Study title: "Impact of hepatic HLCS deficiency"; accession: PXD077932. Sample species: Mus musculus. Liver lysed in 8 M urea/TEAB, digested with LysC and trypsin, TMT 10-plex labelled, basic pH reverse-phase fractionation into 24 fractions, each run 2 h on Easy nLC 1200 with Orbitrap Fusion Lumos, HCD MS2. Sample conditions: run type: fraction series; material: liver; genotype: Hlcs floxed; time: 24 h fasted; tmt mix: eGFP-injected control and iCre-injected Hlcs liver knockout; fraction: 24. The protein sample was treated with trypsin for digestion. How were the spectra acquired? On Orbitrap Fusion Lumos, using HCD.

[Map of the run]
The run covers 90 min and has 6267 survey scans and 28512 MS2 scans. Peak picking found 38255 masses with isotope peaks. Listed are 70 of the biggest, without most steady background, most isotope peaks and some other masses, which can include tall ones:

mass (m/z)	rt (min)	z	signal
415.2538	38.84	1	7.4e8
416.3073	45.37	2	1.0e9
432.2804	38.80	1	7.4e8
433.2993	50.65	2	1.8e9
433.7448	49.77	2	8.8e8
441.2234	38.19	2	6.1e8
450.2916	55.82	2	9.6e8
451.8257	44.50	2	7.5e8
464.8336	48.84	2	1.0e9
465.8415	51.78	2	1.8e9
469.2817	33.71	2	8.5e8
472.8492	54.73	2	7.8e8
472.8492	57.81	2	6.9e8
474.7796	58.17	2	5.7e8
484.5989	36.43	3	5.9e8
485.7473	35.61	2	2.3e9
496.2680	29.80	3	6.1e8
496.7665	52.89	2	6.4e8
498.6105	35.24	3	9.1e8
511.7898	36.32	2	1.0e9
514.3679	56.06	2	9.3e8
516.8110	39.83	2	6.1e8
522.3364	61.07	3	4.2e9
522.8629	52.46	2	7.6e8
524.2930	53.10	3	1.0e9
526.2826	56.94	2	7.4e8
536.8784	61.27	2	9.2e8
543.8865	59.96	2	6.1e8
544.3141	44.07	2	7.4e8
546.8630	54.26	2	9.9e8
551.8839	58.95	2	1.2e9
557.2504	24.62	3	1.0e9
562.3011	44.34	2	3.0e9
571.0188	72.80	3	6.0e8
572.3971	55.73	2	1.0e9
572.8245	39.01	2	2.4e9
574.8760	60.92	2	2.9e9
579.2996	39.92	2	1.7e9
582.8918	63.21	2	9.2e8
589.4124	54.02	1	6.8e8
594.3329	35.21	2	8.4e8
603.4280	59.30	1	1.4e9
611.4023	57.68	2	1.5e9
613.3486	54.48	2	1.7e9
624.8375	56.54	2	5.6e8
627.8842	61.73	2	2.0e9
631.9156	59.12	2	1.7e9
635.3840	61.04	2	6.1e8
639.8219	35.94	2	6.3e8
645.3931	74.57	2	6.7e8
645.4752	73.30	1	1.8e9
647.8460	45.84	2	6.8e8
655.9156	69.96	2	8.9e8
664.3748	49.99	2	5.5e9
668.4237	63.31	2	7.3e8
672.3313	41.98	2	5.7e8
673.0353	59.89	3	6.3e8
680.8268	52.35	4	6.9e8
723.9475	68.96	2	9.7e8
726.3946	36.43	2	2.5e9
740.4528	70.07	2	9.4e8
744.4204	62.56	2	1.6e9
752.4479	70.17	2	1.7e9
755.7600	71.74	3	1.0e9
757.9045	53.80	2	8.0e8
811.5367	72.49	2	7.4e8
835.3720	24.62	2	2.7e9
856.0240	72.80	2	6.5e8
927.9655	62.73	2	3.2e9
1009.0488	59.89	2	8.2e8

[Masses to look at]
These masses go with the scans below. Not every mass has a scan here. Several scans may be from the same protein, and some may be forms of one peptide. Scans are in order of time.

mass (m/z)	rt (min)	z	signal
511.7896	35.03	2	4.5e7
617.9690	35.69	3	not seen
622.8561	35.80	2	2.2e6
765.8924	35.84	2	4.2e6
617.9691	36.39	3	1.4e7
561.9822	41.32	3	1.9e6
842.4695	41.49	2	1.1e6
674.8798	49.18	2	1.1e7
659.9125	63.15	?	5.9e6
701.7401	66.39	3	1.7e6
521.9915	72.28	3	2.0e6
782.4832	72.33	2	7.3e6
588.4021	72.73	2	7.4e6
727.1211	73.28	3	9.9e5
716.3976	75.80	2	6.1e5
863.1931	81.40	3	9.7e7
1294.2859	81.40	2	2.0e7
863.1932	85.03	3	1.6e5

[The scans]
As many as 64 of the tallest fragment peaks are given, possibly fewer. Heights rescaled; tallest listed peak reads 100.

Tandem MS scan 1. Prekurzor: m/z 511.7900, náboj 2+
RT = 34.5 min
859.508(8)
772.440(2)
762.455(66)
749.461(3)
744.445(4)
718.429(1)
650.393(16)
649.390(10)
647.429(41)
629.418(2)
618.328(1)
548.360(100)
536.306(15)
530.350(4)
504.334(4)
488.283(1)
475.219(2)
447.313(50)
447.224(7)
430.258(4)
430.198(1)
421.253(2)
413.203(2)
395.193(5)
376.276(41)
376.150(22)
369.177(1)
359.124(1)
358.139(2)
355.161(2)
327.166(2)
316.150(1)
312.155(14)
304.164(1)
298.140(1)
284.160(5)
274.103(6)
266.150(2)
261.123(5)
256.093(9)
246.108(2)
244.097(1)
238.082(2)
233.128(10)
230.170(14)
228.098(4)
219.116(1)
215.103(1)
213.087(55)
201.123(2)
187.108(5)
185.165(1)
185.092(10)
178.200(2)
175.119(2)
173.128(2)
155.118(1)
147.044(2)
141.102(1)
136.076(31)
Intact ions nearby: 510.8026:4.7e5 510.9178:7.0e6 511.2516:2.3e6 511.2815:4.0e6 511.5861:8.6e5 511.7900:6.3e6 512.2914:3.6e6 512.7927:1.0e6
Peak identities:
m/z 376.276: y1 +K[+229.1629]
m/z 447.313: y2 +A
m/z 548.360: y3 +T
m/z 647.429: y4 +V
m/z 762.455: y5 +D
m/z 859.508: y6 +P
m/z 430.258: y6²⁺
m/z 261.123: b2 +YP
m/z 376.150: b3 +D
m/z 475.219: b4 +V
m/z 530.350: y3-H2O
m/z 629.418: y4-H2O
m/z 744.445: y5-H2O
m/z 421.253: y6-H2O²⁺
m/z 358.139: b3-H2O
m/z 233.128: a2
m/z 447.224: a4
m/z 173.128: int VT-CO
m/z 185.092: int PD-CO
m/z 187.108: int DV-CO
m/z 201.123: int VT
m/z 213.087: int PD
m/z 215.103: int DV
m/z 298.140: int DVT-H2O
m/z 312.155: int PDV
m/z 316.150: int DVT
m/z 413.203: int PDVT
m/z 136.076: Y immonium
m/z 230.170: tag ion
Proposed sequence: YPDVTAK[+229.1629], confident

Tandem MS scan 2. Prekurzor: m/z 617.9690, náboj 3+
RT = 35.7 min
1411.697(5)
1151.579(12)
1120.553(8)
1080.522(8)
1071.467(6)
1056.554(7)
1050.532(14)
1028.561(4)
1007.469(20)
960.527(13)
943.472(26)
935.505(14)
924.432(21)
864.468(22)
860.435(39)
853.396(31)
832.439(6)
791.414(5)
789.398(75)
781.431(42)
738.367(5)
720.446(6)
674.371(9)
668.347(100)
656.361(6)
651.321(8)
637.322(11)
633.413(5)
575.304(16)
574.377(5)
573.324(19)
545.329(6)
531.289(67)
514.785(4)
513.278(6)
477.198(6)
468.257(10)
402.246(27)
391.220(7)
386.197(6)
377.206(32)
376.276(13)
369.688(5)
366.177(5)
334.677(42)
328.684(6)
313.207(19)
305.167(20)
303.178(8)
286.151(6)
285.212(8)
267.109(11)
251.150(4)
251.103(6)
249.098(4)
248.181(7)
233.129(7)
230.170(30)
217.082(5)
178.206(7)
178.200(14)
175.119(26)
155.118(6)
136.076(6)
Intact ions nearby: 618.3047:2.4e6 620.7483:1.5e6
Peak identities:
m/z 175.119: y1 +R
m/z 303.178: y2 +Q
m/z 402.246: y3 +V
m/z 531.289: y4 +E
m/z 668.347: y5 +H
m/z 334.677: y5²⁺
m/z 781.431: y6 +I
m/z 391.220: y6²⁺
m/z 377.206: b1 +[+229.1629]-M[+15.9949]
m/z 637.322: b3 +PY
m/z 738.367: b4 +T
m/z 853.396: b5 +D
m/z 924.432: b6 +A
m/z 1071.467: b7 +M[+15.9949]
m/z 286.151: y2-NH3
m/z 513.278: y4-H2O
m/z 651.321: y5-NH3
m/z 864.468: y7-CH4SO
m/z 935.505: y8-CH4SO
m/z 1050.532: y9-CH4SO
m/z 1151.579: y10-CH4SO
m/z 1411.697: y12-CH4SO
m/z 573.324: b3-CH4SO
m/z 674.371: b4-CH4SO
m/z 789.398: b5-CH4SO
m/z 860.435: b6-CH4SO
m/z 1007.469: b7-CH4SO
m/z 1120.553: b8-CH4SO
m/z 217.082: int TD
m/z 249.098: int HE-H2O
m/z 251.150: int IH
m/z 267.109: int HE
m/z 366.177: int HEV
m/z 477.198: int PYTD
m/z 136.076: Y immonium
m/z 230.170: tag ion
Proposed sequence: [+229.1629]-M[+15.9949]PYTDAM[+15.9949]IHEVQR, confident

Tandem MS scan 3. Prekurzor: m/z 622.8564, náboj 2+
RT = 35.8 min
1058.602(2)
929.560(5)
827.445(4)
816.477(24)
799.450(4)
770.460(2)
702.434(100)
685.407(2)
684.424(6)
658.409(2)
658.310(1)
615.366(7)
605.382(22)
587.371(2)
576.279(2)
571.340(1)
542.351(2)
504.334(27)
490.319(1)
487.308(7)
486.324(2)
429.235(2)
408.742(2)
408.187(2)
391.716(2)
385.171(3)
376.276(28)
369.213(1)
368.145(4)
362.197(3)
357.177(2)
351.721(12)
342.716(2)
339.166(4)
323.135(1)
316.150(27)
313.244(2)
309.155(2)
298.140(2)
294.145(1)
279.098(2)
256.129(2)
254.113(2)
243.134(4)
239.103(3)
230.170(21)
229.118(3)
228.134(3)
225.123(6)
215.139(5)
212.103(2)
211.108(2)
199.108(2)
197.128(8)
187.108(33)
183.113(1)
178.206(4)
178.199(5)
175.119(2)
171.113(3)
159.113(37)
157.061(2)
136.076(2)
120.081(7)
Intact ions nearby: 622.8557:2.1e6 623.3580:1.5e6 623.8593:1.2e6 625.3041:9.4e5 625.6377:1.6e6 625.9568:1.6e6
Peak identities:
m/z 376.276: y1 +K[+229.1629]
m/z 504.334: y2 +Q
m/z 605.382: y3 +T
m/z 702.434: y4 +P
m/z 351.721: y4²⁺
m/z 816.477: y5 +N
m/z 408.742: y5²⁺
m/z 929.560: y6 +L
m/z 1058.602: y7 +E
m/z 187.108: b2 +SV
m/z 316.150: b3 +E
m/z 429.235: b4 +L
m/z 486.324: y2-H2O
m/z 487.308: y2-NH3
m/z 587.371: y3-H2O
m/z 684.424: y4-H2O
m/z 685.407: y4-NH3
m/z 342.716: y4-H2O²⁺
m/z 799.450: y5-NH3
m/z 298.140: b3-H2O
m/z 159.113: a2
m/z 171.113: int PT-CO
m/z 199.108: int PT
m/z 211.108: int VE-H2O
m/z 212.103: int NP
m/z 215.139: int EL-CO
m/z 225.123: int EL-H2O
m/z 228.134: int LN
m/z 229.118: int VE
m/z 243.134: int EL
m/z 339.166: int ELN-H2O
m/z 357.177: int ELN
m/z 230.170: tag ion
Proposed sequence: SVELNPTQK[+229.1629], confident

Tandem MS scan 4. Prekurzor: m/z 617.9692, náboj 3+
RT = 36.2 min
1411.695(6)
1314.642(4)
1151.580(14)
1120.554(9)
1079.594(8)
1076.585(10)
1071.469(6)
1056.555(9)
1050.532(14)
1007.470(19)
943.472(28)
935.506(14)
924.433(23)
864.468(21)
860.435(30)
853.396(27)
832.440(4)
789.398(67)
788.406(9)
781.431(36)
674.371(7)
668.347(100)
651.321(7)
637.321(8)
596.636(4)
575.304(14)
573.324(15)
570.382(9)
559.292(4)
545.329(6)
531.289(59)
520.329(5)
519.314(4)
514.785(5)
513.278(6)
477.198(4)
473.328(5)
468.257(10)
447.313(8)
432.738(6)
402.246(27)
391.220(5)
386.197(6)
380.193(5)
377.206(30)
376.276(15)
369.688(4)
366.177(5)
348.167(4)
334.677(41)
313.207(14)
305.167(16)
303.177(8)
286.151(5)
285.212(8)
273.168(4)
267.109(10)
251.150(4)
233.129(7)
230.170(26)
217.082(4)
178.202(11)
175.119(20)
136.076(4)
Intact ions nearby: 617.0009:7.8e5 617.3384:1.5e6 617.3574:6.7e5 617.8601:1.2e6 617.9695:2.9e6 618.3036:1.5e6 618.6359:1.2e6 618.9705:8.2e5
Same precursor as scan 2. The peaks in common include scan 2's y1, y2, y3, y4, y5, y5²⁺, y6 and y6²⁺.
Peak identities:
m/z 175.119: y1 +R
m/z 303.177: y2 +Q
m/z 402.246: y3 +V
m/z 531.289: y4 +E
m/z 668.347: y5 +H
m/z 334.677: y5²⁺
m/z 781.431: y6 +I
m/z 391.220: y6²⁺
m/z 377.206: b1 +[+229.1629]-M[+15.9949]
m/z 637.321: b3 +PY
m/z 853.396: b5 +TD
m/z 924.433: b6 +A
m/z 1071.469: b7 +M[+15.9949]
m/z 286.151: y2-NH3
m/z 513.278: y4-H2O
m/z 651.321: y5-NH3
m/z 864.468: y7-CH4SO
m/z 935.506: y8-CH4SO
m/z 1050.532: y9-CH4SO
m/z 1151.580: y10-CH4SO
m/z 1314.642: y11-CH4SO
m/z 1411.695: y12-CH4SO
m/z 573.324: b3-CH4SO
m/z 674.371: b4-CH4SO
m/z 789.398: b5-CH4SO
m/z 860.435: b6-CH4SO
m/z 1007.470: b7-CH4SO
m/z 1120.554: b8-CH4SO
m/z 596.636: prec-CH4SO³⁺
m/z 217.082: int TD
m/z 251.150: int IH
m/z 267.109: int HE
m/z 348.167: int HEV-H2O
m/z 366.177: int HEV
m/z 380.193: int IHE
m/z 477.198: int PYTD
m/z 136.076: Y immonium
m/z 230.170: tag ion
Proposed sequence: [+229.1629]-M[+15.9949]PYTDAM[+15.9949]IHEVQR, confident

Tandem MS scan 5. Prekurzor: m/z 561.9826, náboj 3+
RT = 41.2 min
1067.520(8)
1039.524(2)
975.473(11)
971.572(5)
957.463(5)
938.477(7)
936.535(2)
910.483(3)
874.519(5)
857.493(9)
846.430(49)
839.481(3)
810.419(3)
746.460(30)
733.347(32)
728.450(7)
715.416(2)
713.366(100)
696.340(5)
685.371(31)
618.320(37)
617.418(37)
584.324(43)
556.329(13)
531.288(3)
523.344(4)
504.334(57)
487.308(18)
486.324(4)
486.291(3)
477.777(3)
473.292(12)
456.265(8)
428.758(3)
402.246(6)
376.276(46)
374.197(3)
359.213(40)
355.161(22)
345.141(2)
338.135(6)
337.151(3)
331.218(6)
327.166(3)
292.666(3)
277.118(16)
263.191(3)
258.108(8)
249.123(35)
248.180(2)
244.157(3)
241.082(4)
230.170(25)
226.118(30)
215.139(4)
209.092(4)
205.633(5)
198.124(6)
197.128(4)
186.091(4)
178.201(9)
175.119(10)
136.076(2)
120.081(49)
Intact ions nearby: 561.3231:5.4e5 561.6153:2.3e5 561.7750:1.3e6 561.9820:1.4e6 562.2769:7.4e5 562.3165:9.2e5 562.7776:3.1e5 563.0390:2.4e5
Peak identities:
m/z 376.276: y1 +K[+229.1629]
m/z 504.334: y2 +Q
m/z 617.418: y3 +L
m/z 746.460: y4 +E
m/z 874.519: y5 +Q
m/z 971.572: y6 +P
m/z 486.291: y6²⁺
m/z 359.213: b1 +[+229.1629]-E
m/z 456.265: b2 +P
m/z 584.324: b3 +Q
m/z 713.366: b4 +E
m/z 810.419: b5 +P
m/z 938.477: b6 +Q
m/z 1067.520: b7 +E
m/z 486.324: y2-H2O
m/z 487.308: y2-NH3
m/z 244.157: y2-NH3²⁺
m/z 728.450: y4-H2O
m/z 857.493: y5-NH3
m/z 428.758: y5-H2O²⁺
m/z 477.777: y6-NH3²⁺
m/z 696.340: b4-NH3
m/z 331.218: a1
m/z 556.329: a3
m/z 685.371: a4
m/z 910.483: a6
m/z 1039.524: a7
m/z 198.124: int PQ-CO
m/z 226.118: int PQ
m/z 258.108: int QE
m/z 337.151: int PQE-H2O
m/z 355.161: int PQE
m/z 230.170: tag ion
Proposed sequence: [+229.1629]-EPQEPQELQK[+229.1629], confident

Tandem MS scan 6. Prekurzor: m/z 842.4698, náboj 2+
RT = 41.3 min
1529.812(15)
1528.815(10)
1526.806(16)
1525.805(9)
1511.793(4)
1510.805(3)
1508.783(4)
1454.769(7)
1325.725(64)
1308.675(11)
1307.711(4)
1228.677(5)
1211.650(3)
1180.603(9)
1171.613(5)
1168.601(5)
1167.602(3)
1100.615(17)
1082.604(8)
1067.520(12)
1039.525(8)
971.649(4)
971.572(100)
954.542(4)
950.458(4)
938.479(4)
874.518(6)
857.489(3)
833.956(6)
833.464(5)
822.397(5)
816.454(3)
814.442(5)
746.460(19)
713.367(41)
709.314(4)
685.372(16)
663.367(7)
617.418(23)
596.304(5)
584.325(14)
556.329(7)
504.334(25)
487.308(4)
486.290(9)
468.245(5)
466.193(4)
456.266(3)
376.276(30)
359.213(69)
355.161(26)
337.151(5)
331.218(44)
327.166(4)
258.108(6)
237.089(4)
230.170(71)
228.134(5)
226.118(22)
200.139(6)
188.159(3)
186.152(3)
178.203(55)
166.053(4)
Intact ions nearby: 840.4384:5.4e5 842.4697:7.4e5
Same neutral mass as scan 5, at another charge and at about the same time. The peaks in common include that scan's b7, y1, y2, y3, y4, y5, y6 and y6²⁺.
Peak identities:
m/z 376.276: y1 +K[+229.1629]
m/z 504.334: y2 +Q
m/z 617.418: y3 +L
m/z 746.460: y4 +E
m/z 874.518: y5 +Q
m/z 971.572: y6 +P
m/z 486.290: y6²⁺
m/z 1100.615: y7 +E
m/z 1228.677: y8 +Q
m/z 1325.725: y9 +P
m/z 663.367: y9²⁺
m/z 359.213: b1 +[+229.1629]-E
m/z 456.266: b2 +P
m/z 584.325: b3 +Q
m/z 713.367: b4 +E
m/z 938.479: b6 +PQ
m/z 1067.520: b7 +E
m/z 1180.603: b8 +L
m/z 487.308: y2-NH3
m/z 857.489: y5-NH3
m/z 954.542: y6-NH3
m/z 1082.604: y7-H2O
m/z 1211.650: y8-NH3
m/z 1307.711: y9-H2O
m/z 331.218: a1
m/z 556.329: a3
m/z 685.372: a4
m/z 1039.525: a7
m/z 833.464: prec-H2O²⁺
m/z 833.956: prec-NH3²⁺
m/z 226.118: int PQ
m/z 258.108: int QE
m/z 337.151: int PQE-H2O
m/z 355.161: int PQE
m/z 468.245: int PQEL
m/z 596.304: int PQELQ
m/z 709.314: int PQEPQE
m/z 230.170: tag ion
Proposed sequence: [+229.1629]-EPQEPQELQK[+229.1629], confident

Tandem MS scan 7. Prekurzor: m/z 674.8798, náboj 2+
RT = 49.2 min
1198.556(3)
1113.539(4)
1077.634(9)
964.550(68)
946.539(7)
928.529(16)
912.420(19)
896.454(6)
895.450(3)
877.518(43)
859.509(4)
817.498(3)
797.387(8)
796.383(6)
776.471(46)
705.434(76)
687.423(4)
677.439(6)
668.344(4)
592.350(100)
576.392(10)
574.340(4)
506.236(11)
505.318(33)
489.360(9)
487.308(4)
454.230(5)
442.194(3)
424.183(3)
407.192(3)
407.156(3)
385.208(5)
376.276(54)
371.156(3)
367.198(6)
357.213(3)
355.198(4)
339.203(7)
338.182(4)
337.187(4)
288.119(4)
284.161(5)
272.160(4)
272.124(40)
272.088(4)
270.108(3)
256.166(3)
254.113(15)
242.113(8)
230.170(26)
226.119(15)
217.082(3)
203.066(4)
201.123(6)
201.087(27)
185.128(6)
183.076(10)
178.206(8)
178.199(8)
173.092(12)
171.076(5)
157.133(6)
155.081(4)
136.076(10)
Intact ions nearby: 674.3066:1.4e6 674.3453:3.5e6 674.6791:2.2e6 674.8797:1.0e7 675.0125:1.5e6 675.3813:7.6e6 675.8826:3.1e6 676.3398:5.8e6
Peak identities:
m/z 376.276: y1 +K[+229.1629]
m/z 505.318: y2 +E
m/z 592.350: y3 +S
m/z 705.434: y4 +L
m/z 776.471: y5 +A
m/z 877.518: y6 +T
m/z 964.550: y7 +S
m/z 1077.634: y8 +L
m/z 201.087: b2 +EA
m/z 272.124: b3 +A
m/z 385.208: b4 +L
m/z 487.308: y2-H2O
m/z 574.340: y3-H2O
m/z 687.423: y4-H2O
m/z 859.509: y6-H2O
m/z 946.539: y7-H2O
m/z 183.076: b2-H2O
m/z 254.113: b3-H2O
m/z 367.198: b4-H2O
m/z 454.230: b5-H2O
m/z 173.092: a2
m/z 357.213: a4
m/z 157.133: int AL-CO
m/z 185.128: int AL
m/z 201.123: int LS
m/z 217.082: int SE
m/z 256.166: int AAL
m/z 272.160: int ALS
m/z 230.170: tag ion
Proposed sequence: EAALSTALSEK[+229.1629], confident

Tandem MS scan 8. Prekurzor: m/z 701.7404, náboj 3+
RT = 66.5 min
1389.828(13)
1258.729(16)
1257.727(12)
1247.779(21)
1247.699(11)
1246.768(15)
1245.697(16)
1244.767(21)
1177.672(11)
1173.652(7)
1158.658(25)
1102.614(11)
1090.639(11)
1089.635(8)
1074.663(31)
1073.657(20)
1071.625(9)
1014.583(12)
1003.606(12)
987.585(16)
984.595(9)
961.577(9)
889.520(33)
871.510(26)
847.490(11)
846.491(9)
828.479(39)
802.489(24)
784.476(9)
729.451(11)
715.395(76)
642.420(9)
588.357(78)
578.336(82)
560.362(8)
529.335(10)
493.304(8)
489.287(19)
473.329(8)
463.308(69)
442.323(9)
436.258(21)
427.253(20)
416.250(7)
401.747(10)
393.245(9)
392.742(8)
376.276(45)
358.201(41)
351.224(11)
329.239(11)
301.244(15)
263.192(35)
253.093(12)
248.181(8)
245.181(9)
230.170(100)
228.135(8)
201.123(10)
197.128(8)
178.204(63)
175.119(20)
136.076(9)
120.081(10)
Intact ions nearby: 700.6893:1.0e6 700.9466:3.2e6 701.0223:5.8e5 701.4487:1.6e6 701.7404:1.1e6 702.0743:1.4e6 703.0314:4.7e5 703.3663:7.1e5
Peak identities:
m/z 376.276: y1 +K[+229.1629]
m/z 463.308: y2 +S
m/z 578.336: y3 +D
m/z 715.395: y4 +H
m/z 358.201: y4²⁺
m/z 828.479: y5 +L
m/z 1014.583: y7 +SV
m/z 489.287: b3 +[+229.1629]-GTT
m/z 588.357: b4 +V
m/z 802.489: b6 +IT
m/z 889.520: b7 +S
m/z 1089.635: b9 +LS
m/z 784.476: b6-H2O
m/z 871.510: b7-H2O
m/z 984.595: b8-H2O
m/z 1071.625: b9-H2O
m/z 1158.658: b10-H2O
m/z 1257.727: b11-H2O
m/z 560.362: a4
m/z 201.123: int TV
m/z 253.093: int HD
m/z 230.170: tag ion
m/z 1090.639: b9 iso1
m/z 1258.729: b11-H2O iso1
Proposed sequence: [+229.1629]-GTTVITSLSSVLHDSK[+229.1629], confident

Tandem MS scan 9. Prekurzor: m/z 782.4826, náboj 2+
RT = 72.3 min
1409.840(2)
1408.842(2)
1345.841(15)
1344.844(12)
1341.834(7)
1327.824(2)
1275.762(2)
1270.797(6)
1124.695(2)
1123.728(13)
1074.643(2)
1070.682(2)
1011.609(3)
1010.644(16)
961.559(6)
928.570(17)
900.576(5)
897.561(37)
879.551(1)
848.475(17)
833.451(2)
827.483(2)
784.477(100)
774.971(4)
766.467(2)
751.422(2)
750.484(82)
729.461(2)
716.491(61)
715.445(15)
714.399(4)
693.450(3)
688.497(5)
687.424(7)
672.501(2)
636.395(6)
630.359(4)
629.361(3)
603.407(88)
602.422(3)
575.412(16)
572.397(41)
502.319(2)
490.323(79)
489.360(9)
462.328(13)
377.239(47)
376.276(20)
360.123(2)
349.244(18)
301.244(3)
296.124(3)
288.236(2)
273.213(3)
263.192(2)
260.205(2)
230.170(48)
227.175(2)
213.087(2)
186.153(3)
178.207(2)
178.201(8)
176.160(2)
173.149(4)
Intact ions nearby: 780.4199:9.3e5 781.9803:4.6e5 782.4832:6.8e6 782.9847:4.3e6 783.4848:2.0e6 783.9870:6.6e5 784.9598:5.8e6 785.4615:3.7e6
Peak identities:
m/z 376.276: y1 +K[+229.1629]
m/z 489.360: y2 +L
m/z 636.395: y3 +M[+15.9949]
m/z 751.422: y4 +D
m/z 848.475: y5 +P
m/z 961.559: y6 +L
m/z 1074.643: y7 +I
m/z 377.239: b1 +[+229.1629]-F
m/z 490.323: b2 +L
m/z 603.407: b3 +I
m/z 716.491: b4 +L
m/z 928.570: b6 +PD
m/z 572.397: y3-CH4SO
m/z 687.424: y4-CH4SO
m/z 784.477: y5-CH4SO
m/z 897.561: y6-CH4SO
m/z 1010.644: y7-CH4SO
m/z 1123.728: y8-CH4SO
m/z 1011.609: b7-CH4SO
m/z 1124.695: b8-CH4SO
m/z 349.244: a1
m/z 462.328: a2
m/z 575.412: a3
m/z 688.497: a4
m/z 900.576: a6
m/z 750.484: prec-CH4SO²⁺
m/z 213.087: int PD
m/z 227.175: int LI
m/z 360.123: int PDM[+15.9949]
m/z 230.170: tag ion
Proposed sequence: [+229.1629]-FLILPDM[+15.9949]LK[+229.1629], confident

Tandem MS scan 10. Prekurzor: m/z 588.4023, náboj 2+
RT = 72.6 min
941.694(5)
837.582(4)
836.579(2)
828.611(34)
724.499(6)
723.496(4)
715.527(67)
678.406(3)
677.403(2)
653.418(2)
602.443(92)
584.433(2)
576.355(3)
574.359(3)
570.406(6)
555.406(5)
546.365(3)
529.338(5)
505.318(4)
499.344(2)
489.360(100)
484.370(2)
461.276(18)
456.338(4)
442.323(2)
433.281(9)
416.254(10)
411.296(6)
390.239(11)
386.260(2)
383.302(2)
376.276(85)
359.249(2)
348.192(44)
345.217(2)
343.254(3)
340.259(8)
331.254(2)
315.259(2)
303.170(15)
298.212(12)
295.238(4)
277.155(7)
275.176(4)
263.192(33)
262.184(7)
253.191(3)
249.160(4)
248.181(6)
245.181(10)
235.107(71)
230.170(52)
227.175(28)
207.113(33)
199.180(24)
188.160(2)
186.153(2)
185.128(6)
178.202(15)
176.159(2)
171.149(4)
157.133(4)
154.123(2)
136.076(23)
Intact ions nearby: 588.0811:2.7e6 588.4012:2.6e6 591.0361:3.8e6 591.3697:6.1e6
Peak identities:
m/z 376.276: y1 +K[+229.1629]
m/z 489.360: y2 +L
m/z 602.443: y3 +L
m/z 715.527: y4 +L
m/z 828.611: y5 +L
m/z 941.694: y6 +L
m/z 235.107: b2 +YA
m/z 348.192: b3 +L
m/z 461.276: b4 +L
m/z 574.359: b5 +L
m/z 359.249: y1-NH3
m/z 584.433: y3-H2O
m/z 207.113: a2
m/z 433.281: a4
m/z 546.365: a5
m/z 157.133: int AL-CO
m/z 185.128: int AL
m/z 199.180: int LL-CO
m/z 227.175: int LL
m/z 298.212: int ALL
m/z 340.259: int LLL
m/z 411.296: int ALLL
m/z 136.076: Y immonium
m/z 230.170: tag ion
Proposed sequence: YALLLLLK[+229.1629], leaning or YAILLLLK[+229.1629], doubtful
Leucine and isoleucine cannot be told apart here.

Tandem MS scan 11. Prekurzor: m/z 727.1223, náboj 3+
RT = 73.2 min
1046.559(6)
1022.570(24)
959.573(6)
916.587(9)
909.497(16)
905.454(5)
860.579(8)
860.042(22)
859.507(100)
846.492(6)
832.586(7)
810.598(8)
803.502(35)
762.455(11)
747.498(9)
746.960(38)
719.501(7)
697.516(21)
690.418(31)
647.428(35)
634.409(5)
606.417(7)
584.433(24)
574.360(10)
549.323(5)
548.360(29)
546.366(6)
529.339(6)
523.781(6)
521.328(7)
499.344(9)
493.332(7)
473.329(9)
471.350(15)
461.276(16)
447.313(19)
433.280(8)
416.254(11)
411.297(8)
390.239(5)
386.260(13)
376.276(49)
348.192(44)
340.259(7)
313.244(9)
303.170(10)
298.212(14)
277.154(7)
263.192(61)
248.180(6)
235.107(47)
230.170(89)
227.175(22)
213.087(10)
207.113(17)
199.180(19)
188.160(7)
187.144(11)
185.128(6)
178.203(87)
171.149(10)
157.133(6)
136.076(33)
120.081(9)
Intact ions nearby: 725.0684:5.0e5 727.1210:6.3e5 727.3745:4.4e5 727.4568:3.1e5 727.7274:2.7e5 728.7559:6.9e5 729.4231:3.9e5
Relative to scan 1, this peptide measures about 1156.78 Da heavier. Shared peaks include scan 1's y1, y2, y3, y4, y5 and y6.
Peak identities:
m/z 376.276: y1 +K[+229.1629]
m/z 447.313: y2 +A
m/z 548.360: y3 +T
m/z 647.428: y4 +V
m/z 762.455: y5 +D
m/z 859.507: y6 +P
m/z 1022.570: y7 +Y
m/z 690.418: y8²⁺ +K[+229.1629]
m/z 746.960: y9²⁺ +L
m/z 803.502: y10²⁺ +L
m/z 860.042: y11²⁺ +L
m/z 916.587: y12²⁺ +L
m/z 235.107: b2 +YA
m/z 348.192: b3 +L
m/z 461.276: b4 +L
m/z 574.360: b5 +L
m/z 207.113: a2
m/z 433.280: a4
m/z 546.366: a5
m/z 157.133: int AL-CO
m/z 185.128: int AL
m/z 199.180: int LL-CO
m/z 213.087: int PD
m/z 227.175: int LL
m/z 298.212: int ALL
m/z 340.259: int LLL
m/z 411.297: int ALLL
m/z 471.350: int LK[+229.1629]
m/z 493.332: int K[+229.1629]Y-CO
m/z 521.328: int K[+229.1629]Y
m/z 584.433: int LLK[+229.1629]
m/z 634.409: int LK[+229.1629]Y
m/z 697.516: int LLLK[+229.1629]
m/z 747.498: int LLK[+229.1629]Y
m/z 136.076: Y immonium
m/z 230.170: tag ion
Proposed sequence: YALLLLLK[+229.1629]YPDVTAK[+229.1629], confident

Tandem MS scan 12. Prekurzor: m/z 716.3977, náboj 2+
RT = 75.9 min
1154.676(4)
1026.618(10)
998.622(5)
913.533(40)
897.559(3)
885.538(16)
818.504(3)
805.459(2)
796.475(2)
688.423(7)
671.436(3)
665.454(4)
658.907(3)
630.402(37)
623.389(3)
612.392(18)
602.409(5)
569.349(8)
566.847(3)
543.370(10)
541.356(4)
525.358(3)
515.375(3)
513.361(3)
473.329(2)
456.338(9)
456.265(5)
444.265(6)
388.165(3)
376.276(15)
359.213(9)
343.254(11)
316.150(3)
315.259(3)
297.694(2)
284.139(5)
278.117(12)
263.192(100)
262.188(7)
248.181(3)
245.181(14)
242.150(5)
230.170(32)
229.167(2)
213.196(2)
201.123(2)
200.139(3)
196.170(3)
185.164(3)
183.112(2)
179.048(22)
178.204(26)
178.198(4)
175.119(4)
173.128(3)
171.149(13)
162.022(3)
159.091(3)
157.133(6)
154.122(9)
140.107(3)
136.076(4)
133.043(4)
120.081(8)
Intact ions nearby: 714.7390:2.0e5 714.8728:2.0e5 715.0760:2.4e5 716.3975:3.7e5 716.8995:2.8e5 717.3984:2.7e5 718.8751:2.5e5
Peak identities:
m/z 179.048: y1 +C[+57.0215]
m/z 278.117: y2 +V
m/z 343.254: b1 +[+229.1629]-I
m/z 456.338: b2 +L
m/z 543.370: b3 +S
m/z 630.402: b4 +S
m/z 913.533: b6 +PW
m/z 1026.618: b7 +L
m/z 1154.676: b8 +Q
m/z 388.165: y3-H2O
m/z 525.358: b3-H2O
m/z 612.392: b4-H2O
m/z 315.259: a1
m/z 515.375: a3
m/z 602.409: a4
m/z 885.538: a6
m/z 998.622: a7
m/z 133.043: C(cam) immonium
m/z 159.091: W immonium
m/z 230.170: tag ion
Proposed sequence: [+229.1629]-ILSSPWLQVC[+57.0215], confident

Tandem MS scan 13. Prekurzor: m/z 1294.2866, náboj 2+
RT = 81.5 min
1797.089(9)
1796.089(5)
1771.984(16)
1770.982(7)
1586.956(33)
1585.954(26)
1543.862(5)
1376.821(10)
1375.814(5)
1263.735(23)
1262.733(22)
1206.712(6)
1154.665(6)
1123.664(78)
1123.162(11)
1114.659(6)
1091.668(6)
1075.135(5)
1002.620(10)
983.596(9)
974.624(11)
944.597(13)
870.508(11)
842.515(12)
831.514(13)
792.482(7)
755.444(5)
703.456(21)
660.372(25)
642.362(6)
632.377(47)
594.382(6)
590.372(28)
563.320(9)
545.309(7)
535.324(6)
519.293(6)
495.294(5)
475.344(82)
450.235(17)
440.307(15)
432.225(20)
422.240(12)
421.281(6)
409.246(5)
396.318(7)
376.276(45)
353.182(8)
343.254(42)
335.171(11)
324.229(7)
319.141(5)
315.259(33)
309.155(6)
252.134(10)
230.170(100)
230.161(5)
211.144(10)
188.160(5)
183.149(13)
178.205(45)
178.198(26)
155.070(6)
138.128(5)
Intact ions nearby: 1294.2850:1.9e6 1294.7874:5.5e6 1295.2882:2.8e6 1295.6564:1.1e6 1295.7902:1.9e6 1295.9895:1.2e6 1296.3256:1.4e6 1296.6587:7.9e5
Peak identities:
m/z 376.276: y1 +K[+229.1629]
m/z 475.344: y2 +V
m/z 590.372: y3 +D
m/z 703.456: y4 +I
m/z 831.514: y5 +Q
m/z 944.597: y6 +L
m/z 1091.668: y7 +F
m/z 1262.733: y9 +GN
m/z 1375.814: y10 +I
m/z 1585.954: y12 +PI
m/z 1796.089: y14 +PL
m/z 1123.162: y19²⁺
m/z 343.254: b1 +[+229.1629]-L
m/z 440.307: b2 +P
m/z 594.382: b4 +PG
m/z 792.482: b6 +PT
m/z 1002.620: b8 +PL
m/z 1114.659: y19-NH3²⁺
m/z 315.259: a1
m/z 974.624: a8
m/z 252.134: int PPG
m/z 319.141: int GNF
m/z 324.229: int LPI
m/z 353.182: int PGPT
m/z 409.246: int PTPL
m/z 421.281: int PLPI
m/z 432.225: int IGNF
m/z 450.235: int PPGPT
m/z 495.294: int PIIGN
m/z 563.320: int PGPTPL
m/z 642.362: int PIIGNF
m/z 230.170: tag ion
m/z 1263.735: y9 iso1
m/z 1586.956: y12 iso1
m/z 1797.089: y14 iso1
Proposed sequence: [+229.1629]-LPPGPTPLPIIGNFLQIDVK[+229.1629], confident

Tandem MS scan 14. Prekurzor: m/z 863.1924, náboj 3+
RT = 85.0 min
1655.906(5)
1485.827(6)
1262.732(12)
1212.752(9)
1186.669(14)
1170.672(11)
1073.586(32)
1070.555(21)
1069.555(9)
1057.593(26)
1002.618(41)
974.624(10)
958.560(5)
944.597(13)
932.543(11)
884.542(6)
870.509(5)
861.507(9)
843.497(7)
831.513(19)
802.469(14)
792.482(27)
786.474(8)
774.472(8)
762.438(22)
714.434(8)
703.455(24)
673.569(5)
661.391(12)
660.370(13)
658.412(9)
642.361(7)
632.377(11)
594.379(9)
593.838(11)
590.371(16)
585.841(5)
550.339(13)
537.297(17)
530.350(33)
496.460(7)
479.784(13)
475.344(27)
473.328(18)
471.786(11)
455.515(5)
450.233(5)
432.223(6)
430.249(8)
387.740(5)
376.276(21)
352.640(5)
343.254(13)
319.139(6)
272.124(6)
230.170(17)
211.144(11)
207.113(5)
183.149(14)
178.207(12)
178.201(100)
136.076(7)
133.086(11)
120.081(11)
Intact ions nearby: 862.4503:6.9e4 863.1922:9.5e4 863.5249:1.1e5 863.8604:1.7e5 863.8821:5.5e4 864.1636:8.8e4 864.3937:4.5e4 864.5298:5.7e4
The same neutral mass as scan 13, in a different charge state, but 4 min later. The peaks in common include scan 13's b8, y1, y2, y3, y4, y5, y6 and y9.
Peak identities:
m/z 376.276: y1 +K[+229.1629]
m/z 475.344: y2 +V
m/z 590.371: y3 +D
m/z 703.455: y4 +I
m/z 831.513: y5 +Q
m/z 944.597: y6 +L
m/z 1262.732: y9 +GNF
m/z 343.254: b1 +[+229.1629]-L
m/z 594.379: b4 +PPG
m/z 792.482: b6 +PT
m/z 1002.618: b8 +PL
m/z 1212.752: b10 +PI
m/z 774.472: b6-H2O
m/z 974.624: a8
m/z 319.139: int GNF
m/z 432.223: int IGNF
m/z 450.233: int PPGPT
m/z 642.361: int PIIGNF
m/z 120.081: F immonium
m/z 230.170: tag ion
Proposed sequence: [+229.1629]-LPPGPTPLPIIGNFLQIDVK[+229.1629], confident

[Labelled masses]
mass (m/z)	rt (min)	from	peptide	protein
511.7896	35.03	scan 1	YPDVTAK[+229.1629]	Cyp2c29 (or a close relative)
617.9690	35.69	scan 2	[+229.1629]-M[+15.9949]PYTDAM[+15.9949]IHEVQR	Cyp2c29 (or a close relative)
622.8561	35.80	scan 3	SVELNPTQK[+229.1629]	Ranbp2
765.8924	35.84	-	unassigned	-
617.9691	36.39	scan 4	[+229.1629]-M[+15.9949]PYTDAM[+15.9949]IHEVQR	Cyp2c29 (or a close relative)
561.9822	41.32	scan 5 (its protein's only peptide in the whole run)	[+229.1629]-EPQEPQELQK[+229.1629]	Ifi27l2b (rests on one peptide)
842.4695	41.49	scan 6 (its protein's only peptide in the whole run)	[+229.1629]-EPQEPQELQK[+229.1629]	Ifi27l2b (rests on one peptide)
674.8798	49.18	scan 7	EAALSTALSEK[+229.1629]	Lmna
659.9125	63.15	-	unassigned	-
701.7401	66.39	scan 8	[+229.1629]-GTTVITSLSSVLHDSK[+229.1629]	Cyp2c29
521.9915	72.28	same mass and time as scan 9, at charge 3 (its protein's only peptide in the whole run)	[+229.1629]-FLILPDM[+15.9949]LK[+229.1629]	Snrpd3 (rests on one peptide)
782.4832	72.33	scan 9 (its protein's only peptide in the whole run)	[+229.1629]-FLILPDM[+15.9949]LK[+229.1629]	Snrpd3 (rests on one peptide)
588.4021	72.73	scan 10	YALLLLLK[+229.1629] (I or L uncertain)	Cyp2c29 (or a close relative)
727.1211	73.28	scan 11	YALLLLLK[+229.1629]YPDVTAK[+229.1629]	Cyp2c29
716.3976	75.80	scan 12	[+229.1629]-ILSSPWLQVC[+57.0215]	Cyp2c29 (or a close relative)
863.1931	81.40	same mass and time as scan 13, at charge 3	[+229.1629]-LPPGPTPLPIIGNFLQIDVK[+229.1629]	Cyp2c29
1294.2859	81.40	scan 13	[+229.1629]-LPPGPTPLPIIGNFLQIDVK[+229.1629]	Cyp2c29
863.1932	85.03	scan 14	[+229.1629]-LPPGPTPLPIIGNFLQIDVK[+229.1629]	Cyp2c29

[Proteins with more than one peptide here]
- Scans 1, 2, 4, 8, 10, 11, 12, 13 and 14: 7 peptides of Cytochrome P450 2C29 (Cyp2c29, Q64458). These scans cover residues 29-48, 207-216, 308-322, 345-357 and 384-399 of its 490 residues. 4 of the peptides could also come from a close relative.